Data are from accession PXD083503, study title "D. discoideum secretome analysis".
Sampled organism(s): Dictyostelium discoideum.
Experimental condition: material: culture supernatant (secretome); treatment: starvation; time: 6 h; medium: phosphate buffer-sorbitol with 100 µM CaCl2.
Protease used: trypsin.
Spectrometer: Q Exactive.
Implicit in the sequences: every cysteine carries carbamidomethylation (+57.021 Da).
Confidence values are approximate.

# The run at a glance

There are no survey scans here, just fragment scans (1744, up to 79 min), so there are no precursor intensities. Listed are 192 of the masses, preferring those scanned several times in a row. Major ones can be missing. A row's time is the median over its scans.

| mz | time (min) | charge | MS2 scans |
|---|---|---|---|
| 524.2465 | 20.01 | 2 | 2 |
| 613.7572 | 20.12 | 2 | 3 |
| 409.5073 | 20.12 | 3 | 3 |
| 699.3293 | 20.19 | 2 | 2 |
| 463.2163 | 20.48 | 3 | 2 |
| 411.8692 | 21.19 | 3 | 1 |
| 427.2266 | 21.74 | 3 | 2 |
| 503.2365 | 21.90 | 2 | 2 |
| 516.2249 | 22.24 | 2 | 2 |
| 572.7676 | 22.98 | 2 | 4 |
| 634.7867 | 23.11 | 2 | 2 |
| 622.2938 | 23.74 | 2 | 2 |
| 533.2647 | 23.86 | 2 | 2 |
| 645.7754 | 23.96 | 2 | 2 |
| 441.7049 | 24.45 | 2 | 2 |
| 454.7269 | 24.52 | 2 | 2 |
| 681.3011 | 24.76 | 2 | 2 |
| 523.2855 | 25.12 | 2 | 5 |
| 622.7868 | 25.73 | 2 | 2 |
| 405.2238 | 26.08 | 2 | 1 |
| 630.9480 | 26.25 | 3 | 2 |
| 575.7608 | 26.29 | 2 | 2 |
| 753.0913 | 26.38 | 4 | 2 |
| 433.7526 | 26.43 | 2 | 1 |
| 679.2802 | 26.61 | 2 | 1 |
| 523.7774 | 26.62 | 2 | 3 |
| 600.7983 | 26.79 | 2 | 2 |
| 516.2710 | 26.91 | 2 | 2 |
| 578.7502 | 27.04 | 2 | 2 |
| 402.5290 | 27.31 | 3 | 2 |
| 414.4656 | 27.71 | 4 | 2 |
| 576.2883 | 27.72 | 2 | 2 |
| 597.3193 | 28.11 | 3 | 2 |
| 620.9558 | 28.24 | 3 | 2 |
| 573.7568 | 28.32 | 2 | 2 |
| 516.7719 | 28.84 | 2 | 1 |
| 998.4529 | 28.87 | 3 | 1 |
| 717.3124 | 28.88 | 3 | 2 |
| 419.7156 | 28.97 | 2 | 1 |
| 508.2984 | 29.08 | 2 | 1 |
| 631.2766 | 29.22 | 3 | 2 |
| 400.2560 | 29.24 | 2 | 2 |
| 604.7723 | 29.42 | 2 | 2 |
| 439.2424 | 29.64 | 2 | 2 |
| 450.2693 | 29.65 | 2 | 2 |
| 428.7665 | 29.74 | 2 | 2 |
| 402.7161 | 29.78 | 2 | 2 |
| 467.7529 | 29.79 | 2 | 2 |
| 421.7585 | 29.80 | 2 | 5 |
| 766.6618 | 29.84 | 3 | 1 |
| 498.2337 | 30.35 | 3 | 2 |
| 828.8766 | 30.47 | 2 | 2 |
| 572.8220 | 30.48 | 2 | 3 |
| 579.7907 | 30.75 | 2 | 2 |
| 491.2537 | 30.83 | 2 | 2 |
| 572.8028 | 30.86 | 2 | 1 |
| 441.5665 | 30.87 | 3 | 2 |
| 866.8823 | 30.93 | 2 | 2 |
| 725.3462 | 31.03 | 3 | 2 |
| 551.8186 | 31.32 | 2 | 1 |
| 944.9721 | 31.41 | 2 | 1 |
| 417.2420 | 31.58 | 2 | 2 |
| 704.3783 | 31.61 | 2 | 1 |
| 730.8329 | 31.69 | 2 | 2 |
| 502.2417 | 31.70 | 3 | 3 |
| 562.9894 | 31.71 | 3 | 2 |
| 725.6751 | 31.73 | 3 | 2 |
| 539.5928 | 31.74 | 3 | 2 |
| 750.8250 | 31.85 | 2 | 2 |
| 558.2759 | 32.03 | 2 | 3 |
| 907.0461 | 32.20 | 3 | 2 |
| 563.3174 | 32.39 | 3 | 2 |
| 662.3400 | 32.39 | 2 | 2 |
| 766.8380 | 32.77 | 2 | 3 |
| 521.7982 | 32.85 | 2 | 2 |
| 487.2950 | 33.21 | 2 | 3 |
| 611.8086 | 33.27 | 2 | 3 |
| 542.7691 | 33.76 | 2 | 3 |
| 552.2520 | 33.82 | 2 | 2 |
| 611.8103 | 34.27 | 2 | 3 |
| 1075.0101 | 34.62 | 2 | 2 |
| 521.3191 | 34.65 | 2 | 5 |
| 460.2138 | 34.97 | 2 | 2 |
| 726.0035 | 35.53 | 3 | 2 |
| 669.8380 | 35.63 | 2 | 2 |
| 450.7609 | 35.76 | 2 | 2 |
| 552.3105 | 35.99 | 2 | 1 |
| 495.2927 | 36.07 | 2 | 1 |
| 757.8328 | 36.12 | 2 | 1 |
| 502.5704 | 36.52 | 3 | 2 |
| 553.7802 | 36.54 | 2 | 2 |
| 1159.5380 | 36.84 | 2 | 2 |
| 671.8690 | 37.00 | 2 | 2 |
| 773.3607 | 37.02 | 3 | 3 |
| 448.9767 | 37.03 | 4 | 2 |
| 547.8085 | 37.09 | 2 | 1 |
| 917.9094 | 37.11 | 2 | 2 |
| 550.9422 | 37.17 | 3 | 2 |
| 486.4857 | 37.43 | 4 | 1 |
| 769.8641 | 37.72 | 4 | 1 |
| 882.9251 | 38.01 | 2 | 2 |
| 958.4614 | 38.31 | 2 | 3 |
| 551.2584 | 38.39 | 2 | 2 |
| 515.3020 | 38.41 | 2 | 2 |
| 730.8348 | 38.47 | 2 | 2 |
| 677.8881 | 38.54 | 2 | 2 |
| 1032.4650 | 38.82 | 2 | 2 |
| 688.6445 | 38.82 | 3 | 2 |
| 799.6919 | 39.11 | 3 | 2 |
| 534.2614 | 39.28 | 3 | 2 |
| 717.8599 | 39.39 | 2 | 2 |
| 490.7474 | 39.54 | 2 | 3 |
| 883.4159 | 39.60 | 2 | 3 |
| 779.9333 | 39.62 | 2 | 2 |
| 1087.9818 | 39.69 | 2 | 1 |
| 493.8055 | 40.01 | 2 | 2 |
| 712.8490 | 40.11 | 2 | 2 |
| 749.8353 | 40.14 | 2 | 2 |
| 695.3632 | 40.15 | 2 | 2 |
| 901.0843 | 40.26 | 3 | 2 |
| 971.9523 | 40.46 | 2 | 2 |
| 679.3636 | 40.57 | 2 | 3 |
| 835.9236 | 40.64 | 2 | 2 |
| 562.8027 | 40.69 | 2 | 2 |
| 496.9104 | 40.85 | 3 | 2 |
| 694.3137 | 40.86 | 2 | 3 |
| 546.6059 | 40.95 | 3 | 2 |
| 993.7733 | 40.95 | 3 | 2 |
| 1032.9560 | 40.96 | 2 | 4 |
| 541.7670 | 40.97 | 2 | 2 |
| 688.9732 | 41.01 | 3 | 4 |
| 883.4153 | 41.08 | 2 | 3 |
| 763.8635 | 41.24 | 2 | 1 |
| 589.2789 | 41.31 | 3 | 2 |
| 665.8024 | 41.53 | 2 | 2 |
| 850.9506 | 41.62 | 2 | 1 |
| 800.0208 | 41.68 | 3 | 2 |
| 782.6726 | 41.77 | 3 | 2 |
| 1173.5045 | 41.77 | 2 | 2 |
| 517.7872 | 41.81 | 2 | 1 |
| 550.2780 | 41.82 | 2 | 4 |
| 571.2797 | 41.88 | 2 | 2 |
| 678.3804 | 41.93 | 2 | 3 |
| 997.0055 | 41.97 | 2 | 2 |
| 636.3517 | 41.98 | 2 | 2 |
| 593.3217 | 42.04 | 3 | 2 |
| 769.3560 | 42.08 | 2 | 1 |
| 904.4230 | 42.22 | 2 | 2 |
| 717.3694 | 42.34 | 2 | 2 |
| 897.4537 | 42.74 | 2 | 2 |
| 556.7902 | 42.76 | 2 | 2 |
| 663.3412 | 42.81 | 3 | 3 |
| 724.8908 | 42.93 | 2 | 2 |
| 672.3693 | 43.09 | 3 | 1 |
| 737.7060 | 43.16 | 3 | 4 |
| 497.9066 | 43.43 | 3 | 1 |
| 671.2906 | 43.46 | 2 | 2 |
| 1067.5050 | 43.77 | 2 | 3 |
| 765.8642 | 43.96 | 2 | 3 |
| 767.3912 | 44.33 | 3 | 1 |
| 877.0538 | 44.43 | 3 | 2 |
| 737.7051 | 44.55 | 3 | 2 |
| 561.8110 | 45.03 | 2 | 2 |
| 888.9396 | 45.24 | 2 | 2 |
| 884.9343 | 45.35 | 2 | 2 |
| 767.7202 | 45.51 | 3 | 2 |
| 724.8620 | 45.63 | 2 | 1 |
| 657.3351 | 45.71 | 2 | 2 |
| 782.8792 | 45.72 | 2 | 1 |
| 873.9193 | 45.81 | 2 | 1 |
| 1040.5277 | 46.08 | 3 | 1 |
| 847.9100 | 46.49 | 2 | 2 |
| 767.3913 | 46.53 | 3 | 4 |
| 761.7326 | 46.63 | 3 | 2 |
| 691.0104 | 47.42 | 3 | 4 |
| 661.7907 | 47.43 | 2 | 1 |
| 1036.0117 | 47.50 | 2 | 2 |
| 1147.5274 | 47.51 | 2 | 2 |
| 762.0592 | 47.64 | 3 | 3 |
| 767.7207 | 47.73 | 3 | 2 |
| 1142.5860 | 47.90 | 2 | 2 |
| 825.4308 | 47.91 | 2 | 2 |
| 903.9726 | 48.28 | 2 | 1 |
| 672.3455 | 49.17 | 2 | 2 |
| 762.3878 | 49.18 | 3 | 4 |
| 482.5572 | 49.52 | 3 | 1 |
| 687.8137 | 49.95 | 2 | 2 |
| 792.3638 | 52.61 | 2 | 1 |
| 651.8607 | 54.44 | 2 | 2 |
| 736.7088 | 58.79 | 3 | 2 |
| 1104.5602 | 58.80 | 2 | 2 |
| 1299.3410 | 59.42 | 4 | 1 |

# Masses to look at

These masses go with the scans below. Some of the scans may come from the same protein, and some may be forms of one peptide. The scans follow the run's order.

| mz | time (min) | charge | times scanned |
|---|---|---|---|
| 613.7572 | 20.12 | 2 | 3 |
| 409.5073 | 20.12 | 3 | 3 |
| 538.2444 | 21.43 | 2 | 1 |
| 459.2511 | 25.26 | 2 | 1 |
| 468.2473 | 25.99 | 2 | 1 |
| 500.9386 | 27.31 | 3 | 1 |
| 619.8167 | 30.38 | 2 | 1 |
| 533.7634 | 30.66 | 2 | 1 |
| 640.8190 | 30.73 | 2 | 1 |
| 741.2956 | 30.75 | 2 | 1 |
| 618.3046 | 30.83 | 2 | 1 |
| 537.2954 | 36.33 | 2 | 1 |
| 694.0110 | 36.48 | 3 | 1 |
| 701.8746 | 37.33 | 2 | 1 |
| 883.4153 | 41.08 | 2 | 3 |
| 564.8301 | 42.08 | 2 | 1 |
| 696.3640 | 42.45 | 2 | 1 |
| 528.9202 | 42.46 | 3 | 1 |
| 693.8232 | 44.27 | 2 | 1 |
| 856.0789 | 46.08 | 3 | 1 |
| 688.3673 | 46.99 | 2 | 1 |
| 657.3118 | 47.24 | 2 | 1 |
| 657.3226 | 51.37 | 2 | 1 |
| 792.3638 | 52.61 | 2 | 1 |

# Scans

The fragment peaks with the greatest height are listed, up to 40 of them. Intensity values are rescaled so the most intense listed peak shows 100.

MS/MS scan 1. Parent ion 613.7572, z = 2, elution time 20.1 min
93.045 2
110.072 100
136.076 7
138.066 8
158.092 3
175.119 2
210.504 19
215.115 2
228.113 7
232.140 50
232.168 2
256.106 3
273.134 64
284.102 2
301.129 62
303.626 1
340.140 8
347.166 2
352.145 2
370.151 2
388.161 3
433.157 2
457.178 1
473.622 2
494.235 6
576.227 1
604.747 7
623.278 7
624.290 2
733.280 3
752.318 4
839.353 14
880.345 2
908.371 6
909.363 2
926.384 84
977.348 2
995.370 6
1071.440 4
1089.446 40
Candidate sequences:
* LGSSCSGSGSDGR (40%)
* LGSSCSGSGDSGR (35%)
The order of two neighbouring residues is in doubt.
Peak identities, assuming the first:
158.092: y(1)-NH3
175.119: y(1)
215.115: y(2)-NH3
232.140: y(2)
347.166: y(3)
433.157: y(9)-NH3^2
604.747: prec-H2O^2
880.345: b(10)
995.370: b(11)

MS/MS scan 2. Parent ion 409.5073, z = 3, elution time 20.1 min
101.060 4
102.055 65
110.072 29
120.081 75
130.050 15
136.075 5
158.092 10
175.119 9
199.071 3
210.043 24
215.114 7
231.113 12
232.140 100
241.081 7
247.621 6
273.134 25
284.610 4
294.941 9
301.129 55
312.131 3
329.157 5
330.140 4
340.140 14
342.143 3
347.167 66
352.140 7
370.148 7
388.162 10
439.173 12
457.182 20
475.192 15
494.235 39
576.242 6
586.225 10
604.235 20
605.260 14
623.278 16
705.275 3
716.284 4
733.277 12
Candidate sequences:
* LGSSCSGSGDSGR (30%)
* LGSSCSGSGSDGR (25%)
The order of two neighbouring residues is in doubt.
Source protein: Filaggrin-2 (FLG2, Q5D862, Homo sapiens), a common contaminant, if the peptide is right
Peak identities, assuming the first:
158.092: y(1)-NH3
175.119: y(1)
215.114: y(2)-NH3
232.140: y(2)
705.275: y(8)-NH3

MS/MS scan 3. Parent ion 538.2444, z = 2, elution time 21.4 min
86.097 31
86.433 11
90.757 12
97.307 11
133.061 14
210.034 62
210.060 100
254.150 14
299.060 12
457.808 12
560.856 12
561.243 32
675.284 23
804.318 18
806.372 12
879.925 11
Candidate sequences:
* ASLENPECR (90%)
Source protein: Glyceraldehyde-3-phosphate dehydrogenase (gpdA, Q94469)
Peak identities:
86.097: imm L/I
254.150: b(3)-H2O
561.243: y(4)
675.284: y(5)
804.318: y(6)

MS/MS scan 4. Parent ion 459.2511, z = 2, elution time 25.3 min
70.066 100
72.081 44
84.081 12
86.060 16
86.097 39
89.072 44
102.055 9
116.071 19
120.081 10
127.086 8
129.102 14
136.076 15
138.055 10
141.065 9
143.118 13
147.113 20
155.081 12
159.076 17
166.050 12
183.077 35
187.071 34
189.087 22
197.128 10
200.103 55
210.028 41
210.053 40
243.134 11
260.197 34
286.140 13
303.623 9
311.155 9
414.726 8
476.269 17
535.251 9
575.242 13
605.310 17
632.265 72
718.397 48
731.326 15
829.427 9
Candidate sequences:
* AQLETDLK (99%)
Source protein: Saposin B domain-containing protein (DDB_G0292508, Q54D30)
Peak identities:
84.081: imm K-NH3
86.097: imm L/I
102.055: imm E
129.102: y(1)-H2O
147.113: y(1)
183.077: b(2)-NH3
200.103: b(2)
260.197: y(2)
414.726: y(7)-H2O^2
476.269: y(4)
605.310: y(5)
718.397: y(6)
829.427: y(7)-NH3

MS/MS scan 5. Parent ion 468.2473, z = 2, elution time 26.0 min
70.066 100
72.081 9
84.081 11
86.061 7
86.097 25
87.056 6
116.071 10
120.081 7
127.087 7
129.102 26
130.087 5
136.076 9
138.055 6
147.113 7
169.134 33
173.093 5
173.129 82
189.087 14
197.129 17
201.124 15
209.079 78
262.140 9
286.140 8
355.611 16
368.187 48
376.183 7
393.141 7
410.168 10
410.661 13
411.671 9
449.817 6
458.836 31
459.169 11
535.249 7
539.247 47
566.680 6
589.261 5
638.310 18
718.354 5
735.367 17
Candidate sequences:
* SLPVYNDK (99%)
Source protein: Uncharacterized protein (DDB_G0283127, Q54RI2)
Peak identities:
70.066: imm P
72.081: imm V
84.081: imm K-NH3
86.097: imm L/I
87.056: imm N
129.102: y(1)-H2O
130.087: y(1)-NH3
136.076: imm Y
147.113: y(1)
169.134: int(PV-CO)
173.129: a(2)
197.129: int(PV)
201.124: b(2)
262.140: y(2)
368.187: y(6)^2
376.183: y(3)
393.141: int(YND)
539.247: y(4)
589.261: int(PVYND)
638.310: y(5)
735.367: y(6)

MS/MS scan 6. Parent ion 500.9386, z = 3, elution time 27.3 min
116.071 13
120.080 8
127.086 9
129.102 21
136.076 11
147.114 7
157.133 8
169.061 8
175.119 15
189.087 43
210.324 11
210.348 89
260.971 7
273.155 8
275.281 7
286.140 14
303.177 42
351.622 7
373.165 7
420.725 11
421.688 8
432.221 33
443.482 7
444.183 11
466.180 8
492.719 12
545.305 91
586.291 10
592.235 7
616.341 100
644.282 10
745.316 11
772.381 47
Candidate sequences:
* LKAETDNIALEQR (98%)
Source protein: Vacuolin-A (vacA, O15706)
Peak identities:
175.119: y(1)
273.155: y(4)^2
303.177: y(2)
432.221: y(3)
545.305: y(4)
586.291: y(10)-NH3^2
616.341: y(5)
772.381: b(7)

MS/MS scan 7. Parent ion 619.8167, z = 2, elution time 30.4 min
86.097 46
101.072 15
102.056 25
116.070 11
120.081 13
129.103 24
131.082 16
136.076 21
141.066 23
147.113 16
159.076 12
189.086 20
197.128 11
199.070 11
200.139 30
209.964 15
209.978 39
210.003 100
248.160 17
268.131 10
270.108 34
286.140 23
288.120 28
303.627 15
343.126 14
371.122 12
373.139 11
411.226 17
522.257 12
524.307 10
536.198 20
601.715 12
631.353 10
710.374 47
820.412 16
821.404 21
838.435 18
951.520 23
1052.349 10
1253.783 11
Candidate sequences:
* ASELQGELYTK (99%)
Source protein: Vacuolin-A (vacA, O15706)
Peak identities:
86.097: imm L/I
101.072: imm Q
102.056: imm E
129.103: y(1)-H2O
131.082: a(2)
136.076: imm Y
141.066: b(2)-H2O
147.113: y(1)
159.076: b(2)
248.160: y(2)
270.108: b(3)-H2O
288.120: b(3)
411.226: y(3)
524.307: y(4)
710.374: y(6)
820.412: y(7)-H2O
821.404: y(7)-NH3
838.435: y(7)
951.520: y(8)

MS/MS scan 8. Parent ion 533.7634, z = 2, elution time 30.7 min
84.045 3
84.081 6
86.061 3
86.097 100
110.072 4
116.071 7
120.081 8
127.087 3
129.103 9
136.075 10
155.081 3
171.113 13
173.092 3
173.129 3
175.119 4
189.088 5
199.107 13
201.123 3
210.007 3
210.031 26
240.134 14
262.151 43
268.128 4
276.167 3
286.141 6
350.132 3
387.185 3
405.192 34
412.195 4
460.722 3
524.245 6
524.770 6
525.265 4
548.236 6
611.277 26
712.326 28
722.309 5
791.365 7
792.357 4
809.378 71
Candidate sequences:
* GSIPTSFDSR (99%)
Source protein: Peptidase C1A papain C-terminal domain-containing protein (DDB_G0288563, Q54IS1)
Peak identities:
86.097: imm L/I
120.081: imm F
171.113: int(PT-CO)
173.129: int(SI-CO)
175.119: y(1)
189.088: int(TS)
199.107: int(PT)
201.123: int(SI)
240.134: b(3)-H2O
262.151: y(2)
268.128: int(PTS-H2O)
286.141: int(PTS)
350.132: int(SFD)
405.192: y(7)^2
524.245: y(4)
525.265: b(6)-H2O
548.236: int(PTSFD)
611.277: y(5)
712.326: y(6)
791.365: y(7)-H2O
792.357: y(7)-NH3
809.378: y(7)

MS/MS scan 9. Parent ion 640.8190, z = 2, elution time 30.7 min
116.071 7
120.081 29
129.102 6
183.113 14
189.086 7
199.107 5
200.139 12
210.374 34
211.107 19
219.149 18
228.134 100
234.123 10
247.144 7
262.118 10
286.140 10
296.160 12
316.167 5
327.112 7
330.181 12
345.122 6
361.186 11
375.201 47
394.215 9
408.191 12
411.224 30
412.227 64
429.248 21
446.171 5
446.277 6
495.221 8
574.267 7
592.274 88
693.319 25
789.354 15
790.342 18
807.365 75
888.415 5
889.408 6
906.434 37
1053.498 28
Candidate sequences: unknown

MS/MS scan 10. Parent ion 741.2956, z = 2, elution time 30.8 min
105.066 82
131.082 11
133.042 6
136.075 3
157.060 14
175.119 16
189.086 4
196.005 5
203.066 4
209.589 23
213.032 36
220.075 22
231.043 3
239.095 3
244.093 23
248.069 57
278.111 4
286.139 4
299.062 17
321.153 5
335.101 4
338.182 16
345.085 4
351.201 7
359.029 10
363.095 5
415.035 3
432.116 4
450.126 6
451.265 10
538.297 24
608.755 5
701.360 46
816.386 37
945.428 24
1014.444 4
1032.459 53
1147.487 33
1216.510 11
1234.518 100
Candidate sequences:
* SCSDSEDYSLYR (99%)
Source protein: Peptidase C1A papain C-terminal domain-containing protein (DDB_G0288563, Q54IS1)
Peak identities:
133.042: imm C(cam)
136.075: imm Y
175.119: y(1)
203.066: int(SD)
220.075: a(2)
248.069: b(2)
321.153: y(2)-NH3
335.101: b(3)
338.182: y(2)
345.085: int(CSD-H2O)
363.095: int(CSD)
432.116: b(4)-H2O
450.126: b(4)
451.265: y(3)
538.297: y(4)
608.755: y(10)-H2O^2
701.360: y(5)
816.386: y(6)
945.428: y(7)
1014.444: y(8)-H2O
1032.459: y(8)
1147.487: y(9)
1216.510: y(10)-H2O
1234.518: y(10)

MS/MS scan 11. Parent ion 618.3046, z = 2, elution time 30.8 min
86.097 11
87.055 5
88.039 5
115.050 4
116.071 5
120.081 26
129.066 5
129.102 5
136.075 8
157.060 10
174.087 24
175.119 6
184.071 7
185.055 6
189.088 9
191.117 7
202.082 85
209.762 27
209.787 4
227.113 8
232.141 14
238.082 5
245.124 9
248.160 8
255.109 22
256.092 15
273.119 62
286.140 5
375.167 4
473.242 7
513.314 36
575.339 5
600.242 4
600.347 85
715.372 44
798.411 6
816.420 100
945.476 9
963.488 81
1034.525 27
Candidate sequences:
* NSAFTDSPALGR (99%)
Source protein: Vacuolin-A (vacA, O15706)
Peak identities:
86.097: imm L/I
87.055: a(1)
88.039: imm D
120.081: imm F
174.087: a(2)
175.119: y(1)
184.071: b(2)-H2O
185.055: b(2)-NH3
202.082: b(2)
232.141: y(2)
245.124: a(3)
255.109: b(3)-H2O
256.092: b(3)-NH3
273.119: b(3)
473.242: y(9)-H2O^2
513.314: y(5)
600.347: y(6)
715.372: y(7)
798.411: y(8)-H2O
816.420: y(8)
945.476: y(9)-H2O
963.488: y(9)
1034.525: y(10)

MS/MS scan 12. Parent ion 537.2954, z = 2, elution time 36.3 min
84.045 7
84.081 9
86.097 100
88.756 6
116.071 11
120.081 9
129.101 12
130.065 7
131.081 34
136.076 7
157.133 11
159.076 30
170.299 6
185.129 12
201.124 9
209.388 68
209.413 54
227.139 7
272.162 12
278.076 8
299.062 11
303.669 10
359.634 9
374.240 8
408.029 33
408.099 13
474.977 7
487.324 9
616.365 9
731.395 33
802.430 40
Candidate sequences:
* SALADEINLK (99%)
Source protein: Vacuolin-A (vacA, O15706)
Peak identities:
84.045: imm E-H2O
84.081: imm K-NH3
86.097: imm L/I
129.101: y(1)-H2O
131.081: a(2)
157.133: int(AL-CO)
159.076: b(2)
185.129: int(AL)
272.162: b(3)
374.240: y(3)
487.324: y(4)
616.365: y(5)
731.395: y(6)
802.430: y(7)

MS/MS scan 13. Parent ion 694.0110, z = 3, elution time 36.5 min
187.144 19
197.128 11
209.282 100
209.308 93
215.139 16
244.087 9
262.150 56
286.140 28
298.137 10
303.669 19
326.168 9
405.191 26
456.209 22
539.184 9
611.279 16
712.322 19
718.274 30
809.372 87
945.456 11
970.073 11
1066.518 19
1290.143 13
Relative to scan 8, this peptide measures about 1013.50 Da heavier. Recurring here: scan 8's y(2), y(5), y(6), y(7) and y(7)^2.
Candidate sequences:
* LTENGEELKGSIPTSFDSR (90%)
Source protein: Peptidase C1A papain C-terminal domain-containing protein (DDB_G0288563, Q54IS1)
Peak identities:
187.144: a(2)
197.128: b(2)-H2O
215.139: b(2)
262.150: y(2)
286.140: int(PTS)
326.168: b(3)-H2O
405.191: y(7)^2
611.279: y(5)
712.322: y(6)
809.372: y(7)
1066.518: y(10)

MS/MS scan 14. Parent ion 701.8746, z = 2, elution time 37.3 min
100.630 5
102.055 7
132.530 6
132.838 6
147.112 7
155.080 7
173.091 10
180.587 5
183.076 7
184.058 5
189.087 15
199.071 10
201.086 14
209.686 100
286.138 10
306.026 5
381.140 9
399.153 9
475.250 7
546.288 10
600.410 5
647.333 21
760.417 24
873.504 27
Candidate sequences:
* EAESLLITAEAQK (99%)
Source protein: Vacuolin-A (vacA, O15706)
Peak identities:
102.055: a(1)
147.112: y(1)
173.091: a(2)
183.076: b(2)-H2O
201.086: b(2)
399.153: b(4)-H2O
475.250: y(4)
546.288: y(5)
647.333: y(6)
760.417: y(7)
873.504: y(8)

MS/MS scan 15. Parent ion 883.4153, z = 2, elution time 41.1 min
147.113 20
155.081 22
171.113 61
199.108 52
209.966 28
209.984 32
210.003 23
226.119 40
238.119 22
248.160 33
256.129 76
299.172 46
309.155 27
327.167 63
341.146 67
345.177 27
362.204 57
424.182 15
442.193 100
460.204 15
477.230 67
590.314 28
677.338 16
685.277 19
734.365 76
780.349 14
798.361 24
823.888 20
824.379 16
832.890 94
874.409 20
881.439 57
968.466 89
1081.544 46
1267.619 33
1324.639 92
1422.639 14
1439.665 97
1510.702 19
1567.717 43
Candidate sequences: no confident match

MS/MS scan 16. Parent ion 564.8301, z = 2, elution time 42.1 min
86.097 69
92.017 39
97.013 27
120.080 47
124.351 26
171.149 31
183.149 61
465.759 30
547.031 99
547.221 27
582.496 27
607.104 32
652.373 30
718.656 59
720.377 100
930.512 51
Candidate sequences:
* VVPIGINGFGR (60%)
Source protein: Glyceraldehyde-3-phosphate dehydrogenase (gpdA, Q94469), if the peptide is right
Peak identities:
86.097: imm L/I
120.080: imm F
171.149: a(2)
465.759: y(9)^2
720.377: y(7)
930.512: y(9)

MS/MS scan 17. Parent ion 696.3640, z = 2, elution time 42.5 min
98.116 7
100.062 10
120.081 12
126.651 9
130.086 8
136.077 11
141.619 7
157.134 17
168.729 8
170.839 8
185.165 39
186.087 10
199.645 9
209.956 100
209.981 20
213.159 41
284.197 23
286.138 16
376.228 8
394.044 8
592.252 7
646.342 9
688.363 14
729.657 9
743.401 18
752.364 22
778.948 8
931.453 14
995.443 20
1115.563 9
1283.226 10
Candidate sequences:
* VLAINEPFM(+15.99)DVK (90%)
Source protein: Glyceraldehyde-3-phosphate dehydrogenase (gpdA, Q94469)
Peak identities:
120.081: imm F
130.086: y(1)-NH3
185.165: a(2)
213.159: b(2)
284.197: b(3)
688.363: y(6)-CH4SO
752.364: y(6)
931.453: y(8)-CH4SO
995.443: y(8)

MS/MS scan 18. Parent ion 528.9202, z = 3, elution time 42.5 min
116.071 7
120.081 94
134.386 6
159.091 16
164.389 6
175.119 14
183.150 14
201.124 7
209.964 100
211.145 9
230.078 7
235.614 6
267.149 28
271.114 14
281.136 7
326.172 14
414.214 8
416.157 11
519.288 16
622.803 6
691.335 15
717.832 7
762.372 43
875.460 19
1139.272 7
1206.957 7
Candidate sequences:
* FFDNWIAGDTKDR (90%)
Source protein: GH84 domain-containing protein (veg111, Q54S53)
Peak identities:
120.081: imm F
159.091: imm W
175.119: y(1)
230.078: int(DN)
267.149: a(2)
414.214: int(NWI)
416.157: int(DNW)
519.288: y(4)
691.335: y(6)
762.372: y(7)
875.460: y(8)

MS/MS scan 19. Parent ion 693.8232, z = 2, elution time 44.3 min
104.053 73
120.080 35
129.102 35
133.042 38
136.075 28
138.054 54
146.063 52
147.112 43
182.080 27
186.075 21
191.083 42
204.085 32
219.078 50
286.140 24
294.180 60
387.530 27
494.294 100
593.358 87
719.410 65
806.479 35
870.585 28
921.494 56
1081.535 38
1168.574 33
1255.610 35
Candidate sequences:
* MSSCDNVVSLFK (99%)
Source protein: Uncharacterized protein (DDB_G0283127, Q54RI2)
Peak identities:
104.053: imm M
120.080: imm F
129.102: y(1)-H2O
133.042: imm C(cam)
147.112: y(1)
191.083: a(2)
219.078: b(2)
294.180: y(2)
494.294: y(4)
593.358: y(5)
806.479: y(7)
921.494: y(8)
1081.535: y(9)
1168.574: y(10)
1255.610: y(11)

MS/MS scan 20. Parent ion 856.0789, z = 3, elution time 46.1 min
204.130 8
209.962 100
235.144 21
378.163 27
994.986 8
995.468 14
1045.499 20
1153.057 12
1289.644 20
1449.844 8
Candidate sequences:
* VYDVTSFVNDHPGGGDYLIQNAGK (60%)
Source protein: Cytochrome b5 B (cyb5B, Q86L22), if the peptide is right
Peak identities:
204.130: y(2)
235.144: a(2)
378.163: b(3)
994.986: y(19)^2
1045.499: y(20)^2
1289.644: y(13)

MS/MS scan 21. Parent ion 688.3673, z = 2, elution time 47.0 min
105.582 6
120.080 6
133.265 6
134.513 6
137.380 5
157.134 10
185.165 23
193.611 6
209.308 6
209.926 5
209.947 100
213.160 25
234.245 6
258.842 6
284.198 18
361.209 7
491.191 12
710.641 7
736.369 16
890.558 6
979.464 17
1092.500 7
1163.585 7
Against scan 17, this peptide measures about 15.99 Da lighter. The peaks in common include scan 17's b(2) and b(3). Shifted by that mass: scan 17's y(6) to 736.369, y(8) to 979.464.
Candidate sequences:
* VLAINEPFMDVK (90%)
Source protein: Glyceraldehyde-3-phosphate dehydrogenase (gpdA, Q94469)
Peak identities:
120.080: imm F
185.165: a(2)
213.160: b(2)
284.198: b(3)
361.209: y(3)
736.369: y(6)
979.464: y(8)
1163.585: y(10)

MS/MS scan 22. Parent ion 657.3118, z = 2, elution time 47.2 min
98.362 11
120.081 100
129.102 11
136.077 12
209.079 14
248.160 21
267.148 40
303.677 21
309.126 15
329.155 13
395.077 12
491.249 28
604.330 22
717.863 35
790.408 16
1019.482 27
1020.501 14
Compared with scan 18, this peptide measures about 271.13 Da lighter. Moved by the same mass: scan 18's y(4) to 248.160 (y(2) here), y(7) to 491.249 (y(5) here), y(8) to 604.330 (y(6) here).
Candidate sequences:
* FFDNWIAGDTK (99%)
Source protein: GH84 domain-containing protein (veg111, Q54S53)
Peak identities:
120.081: imm F
129.102: y(1)-H2O
248.160: y(2)
267.148: a(2)
491.249: y(5)
604.330: y(6)
790.408: y(7)
1019.482: y(9)

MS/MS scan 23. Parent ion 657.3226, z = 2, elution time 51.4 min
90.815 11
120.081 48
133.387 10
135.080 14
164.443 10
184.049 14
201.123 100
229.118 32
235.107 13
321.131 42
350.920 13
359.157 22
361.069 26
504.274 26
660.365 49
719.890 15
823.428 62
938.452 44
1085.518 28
Candidate sequences:
* DLFDYGVELSR (99%)
Source protein: Vacuolin-A (vacA, O15706)
Peak identities:
120.081: imm F
201.123: a(2)
229.118: b(2)
504.274: y(4)
660.365: y(6)
823.428: y(7)
938.452: y(8)
1085.518: y(9)

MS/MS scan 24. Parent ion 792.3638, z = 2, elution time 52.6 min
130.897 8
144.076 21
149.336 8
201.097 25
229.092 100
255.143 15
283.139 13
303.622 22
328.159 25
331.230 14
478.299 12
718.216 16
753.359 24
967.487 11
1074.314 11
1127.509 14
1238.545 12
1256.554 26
Candidate sequences:
* NNVQEM(+15.99)VDQYATR (40%)
Source protein: Uncharacterized protein (DDB_G0268500, C7FZV9), if the peptide is right
Peak identities:
201.097: a(2)
229.092: b(2)
328.159: b(3)
753.359: y(6)
1238.545: y(10)-H2O
1256.554: y(10)

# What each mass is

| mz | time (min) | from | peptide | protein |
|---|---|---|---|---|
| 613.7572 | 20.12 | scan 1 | LGSSCSGSGSDGR (only a guess) | - |
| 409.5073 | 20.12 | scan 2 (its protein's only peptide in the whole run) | LGSSCSGSGDSGR (only a guess) | FLG2 of Homo sapiens, a contaminant, if the peptide is right (rests on one peptide) |
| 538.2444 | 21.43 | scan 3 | ASLENPECR | gpdA |
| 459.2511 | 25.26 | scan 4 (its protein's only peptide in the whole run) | AQLETDLK | Saposin B domain-containing protein (Q54D30) (rests on one peptide) |
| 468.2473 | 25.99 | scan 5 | SLPVYNDK | Uncharacterized protein (Q54RI2) |
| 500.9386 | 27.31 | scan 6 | LKAETDNIALEQR | vacA |
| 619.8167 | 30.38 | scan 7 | ASELQGELYTK | vacA |
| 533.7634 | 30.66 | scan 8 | GSIPTSFDSR | Peptidase C1A papain C-terminal domain-containing protein (Q54IS1) |
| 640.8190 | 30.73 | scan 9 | unknown | - |
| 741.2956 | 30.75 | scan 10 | SCSDSEDYSLYR | Peptidase C1A papain C-terminal domain-containing protein (Q54IS1) |
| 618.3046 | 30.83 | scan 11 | NSAFTDSPALGR | vacA |
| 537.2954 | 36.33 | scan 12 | SALADEINLK | vacA |
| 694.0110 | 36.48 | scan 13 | LTENGEELKGSIPTSFDSR | Peptidase C1A papain C-terminal domain-containing protein (Q54IS1) |
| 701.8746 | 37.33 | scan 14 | EAESLLITAEAQK | vacA |
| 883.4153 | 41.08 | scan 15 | unknown | - |
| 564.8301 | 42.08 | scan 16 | VVPIGINGFGR (uncertain) | gpdA, if the peptide is right |
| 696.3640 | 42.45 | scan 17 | VLAINEPFM(+15.99)DVK | gpdA |
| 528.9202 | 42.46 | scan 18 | FFDNWIAGDTKDR | veg111 |
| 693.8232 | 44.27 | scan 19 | MSSCDNVVSLFK | Uncharacterized protein (Q54RI2) |
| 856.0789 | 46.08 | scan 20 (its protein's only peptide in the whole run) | VYDVTSFVNDHPGGGDYLIQNAGK (uncertain) | cyb5B, if the peptide is right (rests on one peptide) |
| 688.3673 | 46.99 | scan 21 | VLAINEPFMDVK | gpdA |
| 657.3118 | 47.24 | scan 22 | FFDNWIAGDTK | veg111 |
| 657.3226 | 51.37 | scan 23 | DLFDYGVELSR | vacA |
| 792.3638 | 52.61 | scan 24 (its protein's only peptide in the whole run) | NNVQEM(+15.99)VDQYATR (only a guess) | Uncharacterized protein (C7FZV9), if the peptide is right (rests on one peptide) |

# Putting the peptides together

- Scans 3, 17 and 21: 2 peptides of Glyceraldehyde-3-phosphate dehydrogenase (gpdA, Q94469). These scans cover residues 20-40 of its 335 residues. Scan 16 may belong here too.
- Scans 5 and 19: 2 peptides of Uncharacterized protein (DDB_G0283127, Q54RI2). These scans cover residues 218-225 and 230-241 of its 428 residues.
- Scans 6, 7, 11, 12, 14 and 23: 6 peptides of Vacuolin-A (vacA, O15706). These scans cover residues 77-88, 333-342, 432-442, 489-501, 519-531 and 533-543 of its 598 residues.
- Scans 8, 10 and 13: 3 peptides of Peptidase C1A papain C-terminal domain-containing protein (DDB_G0288563, Q54IS1). These scans cover residues 77-95 and 194-205 of its 314 residues.
- Scans 18 and 22: 2 peptides of GH84 domain-containing protein (veg111, Q54S53). These scans cover residues 233-245 of its 358 residues.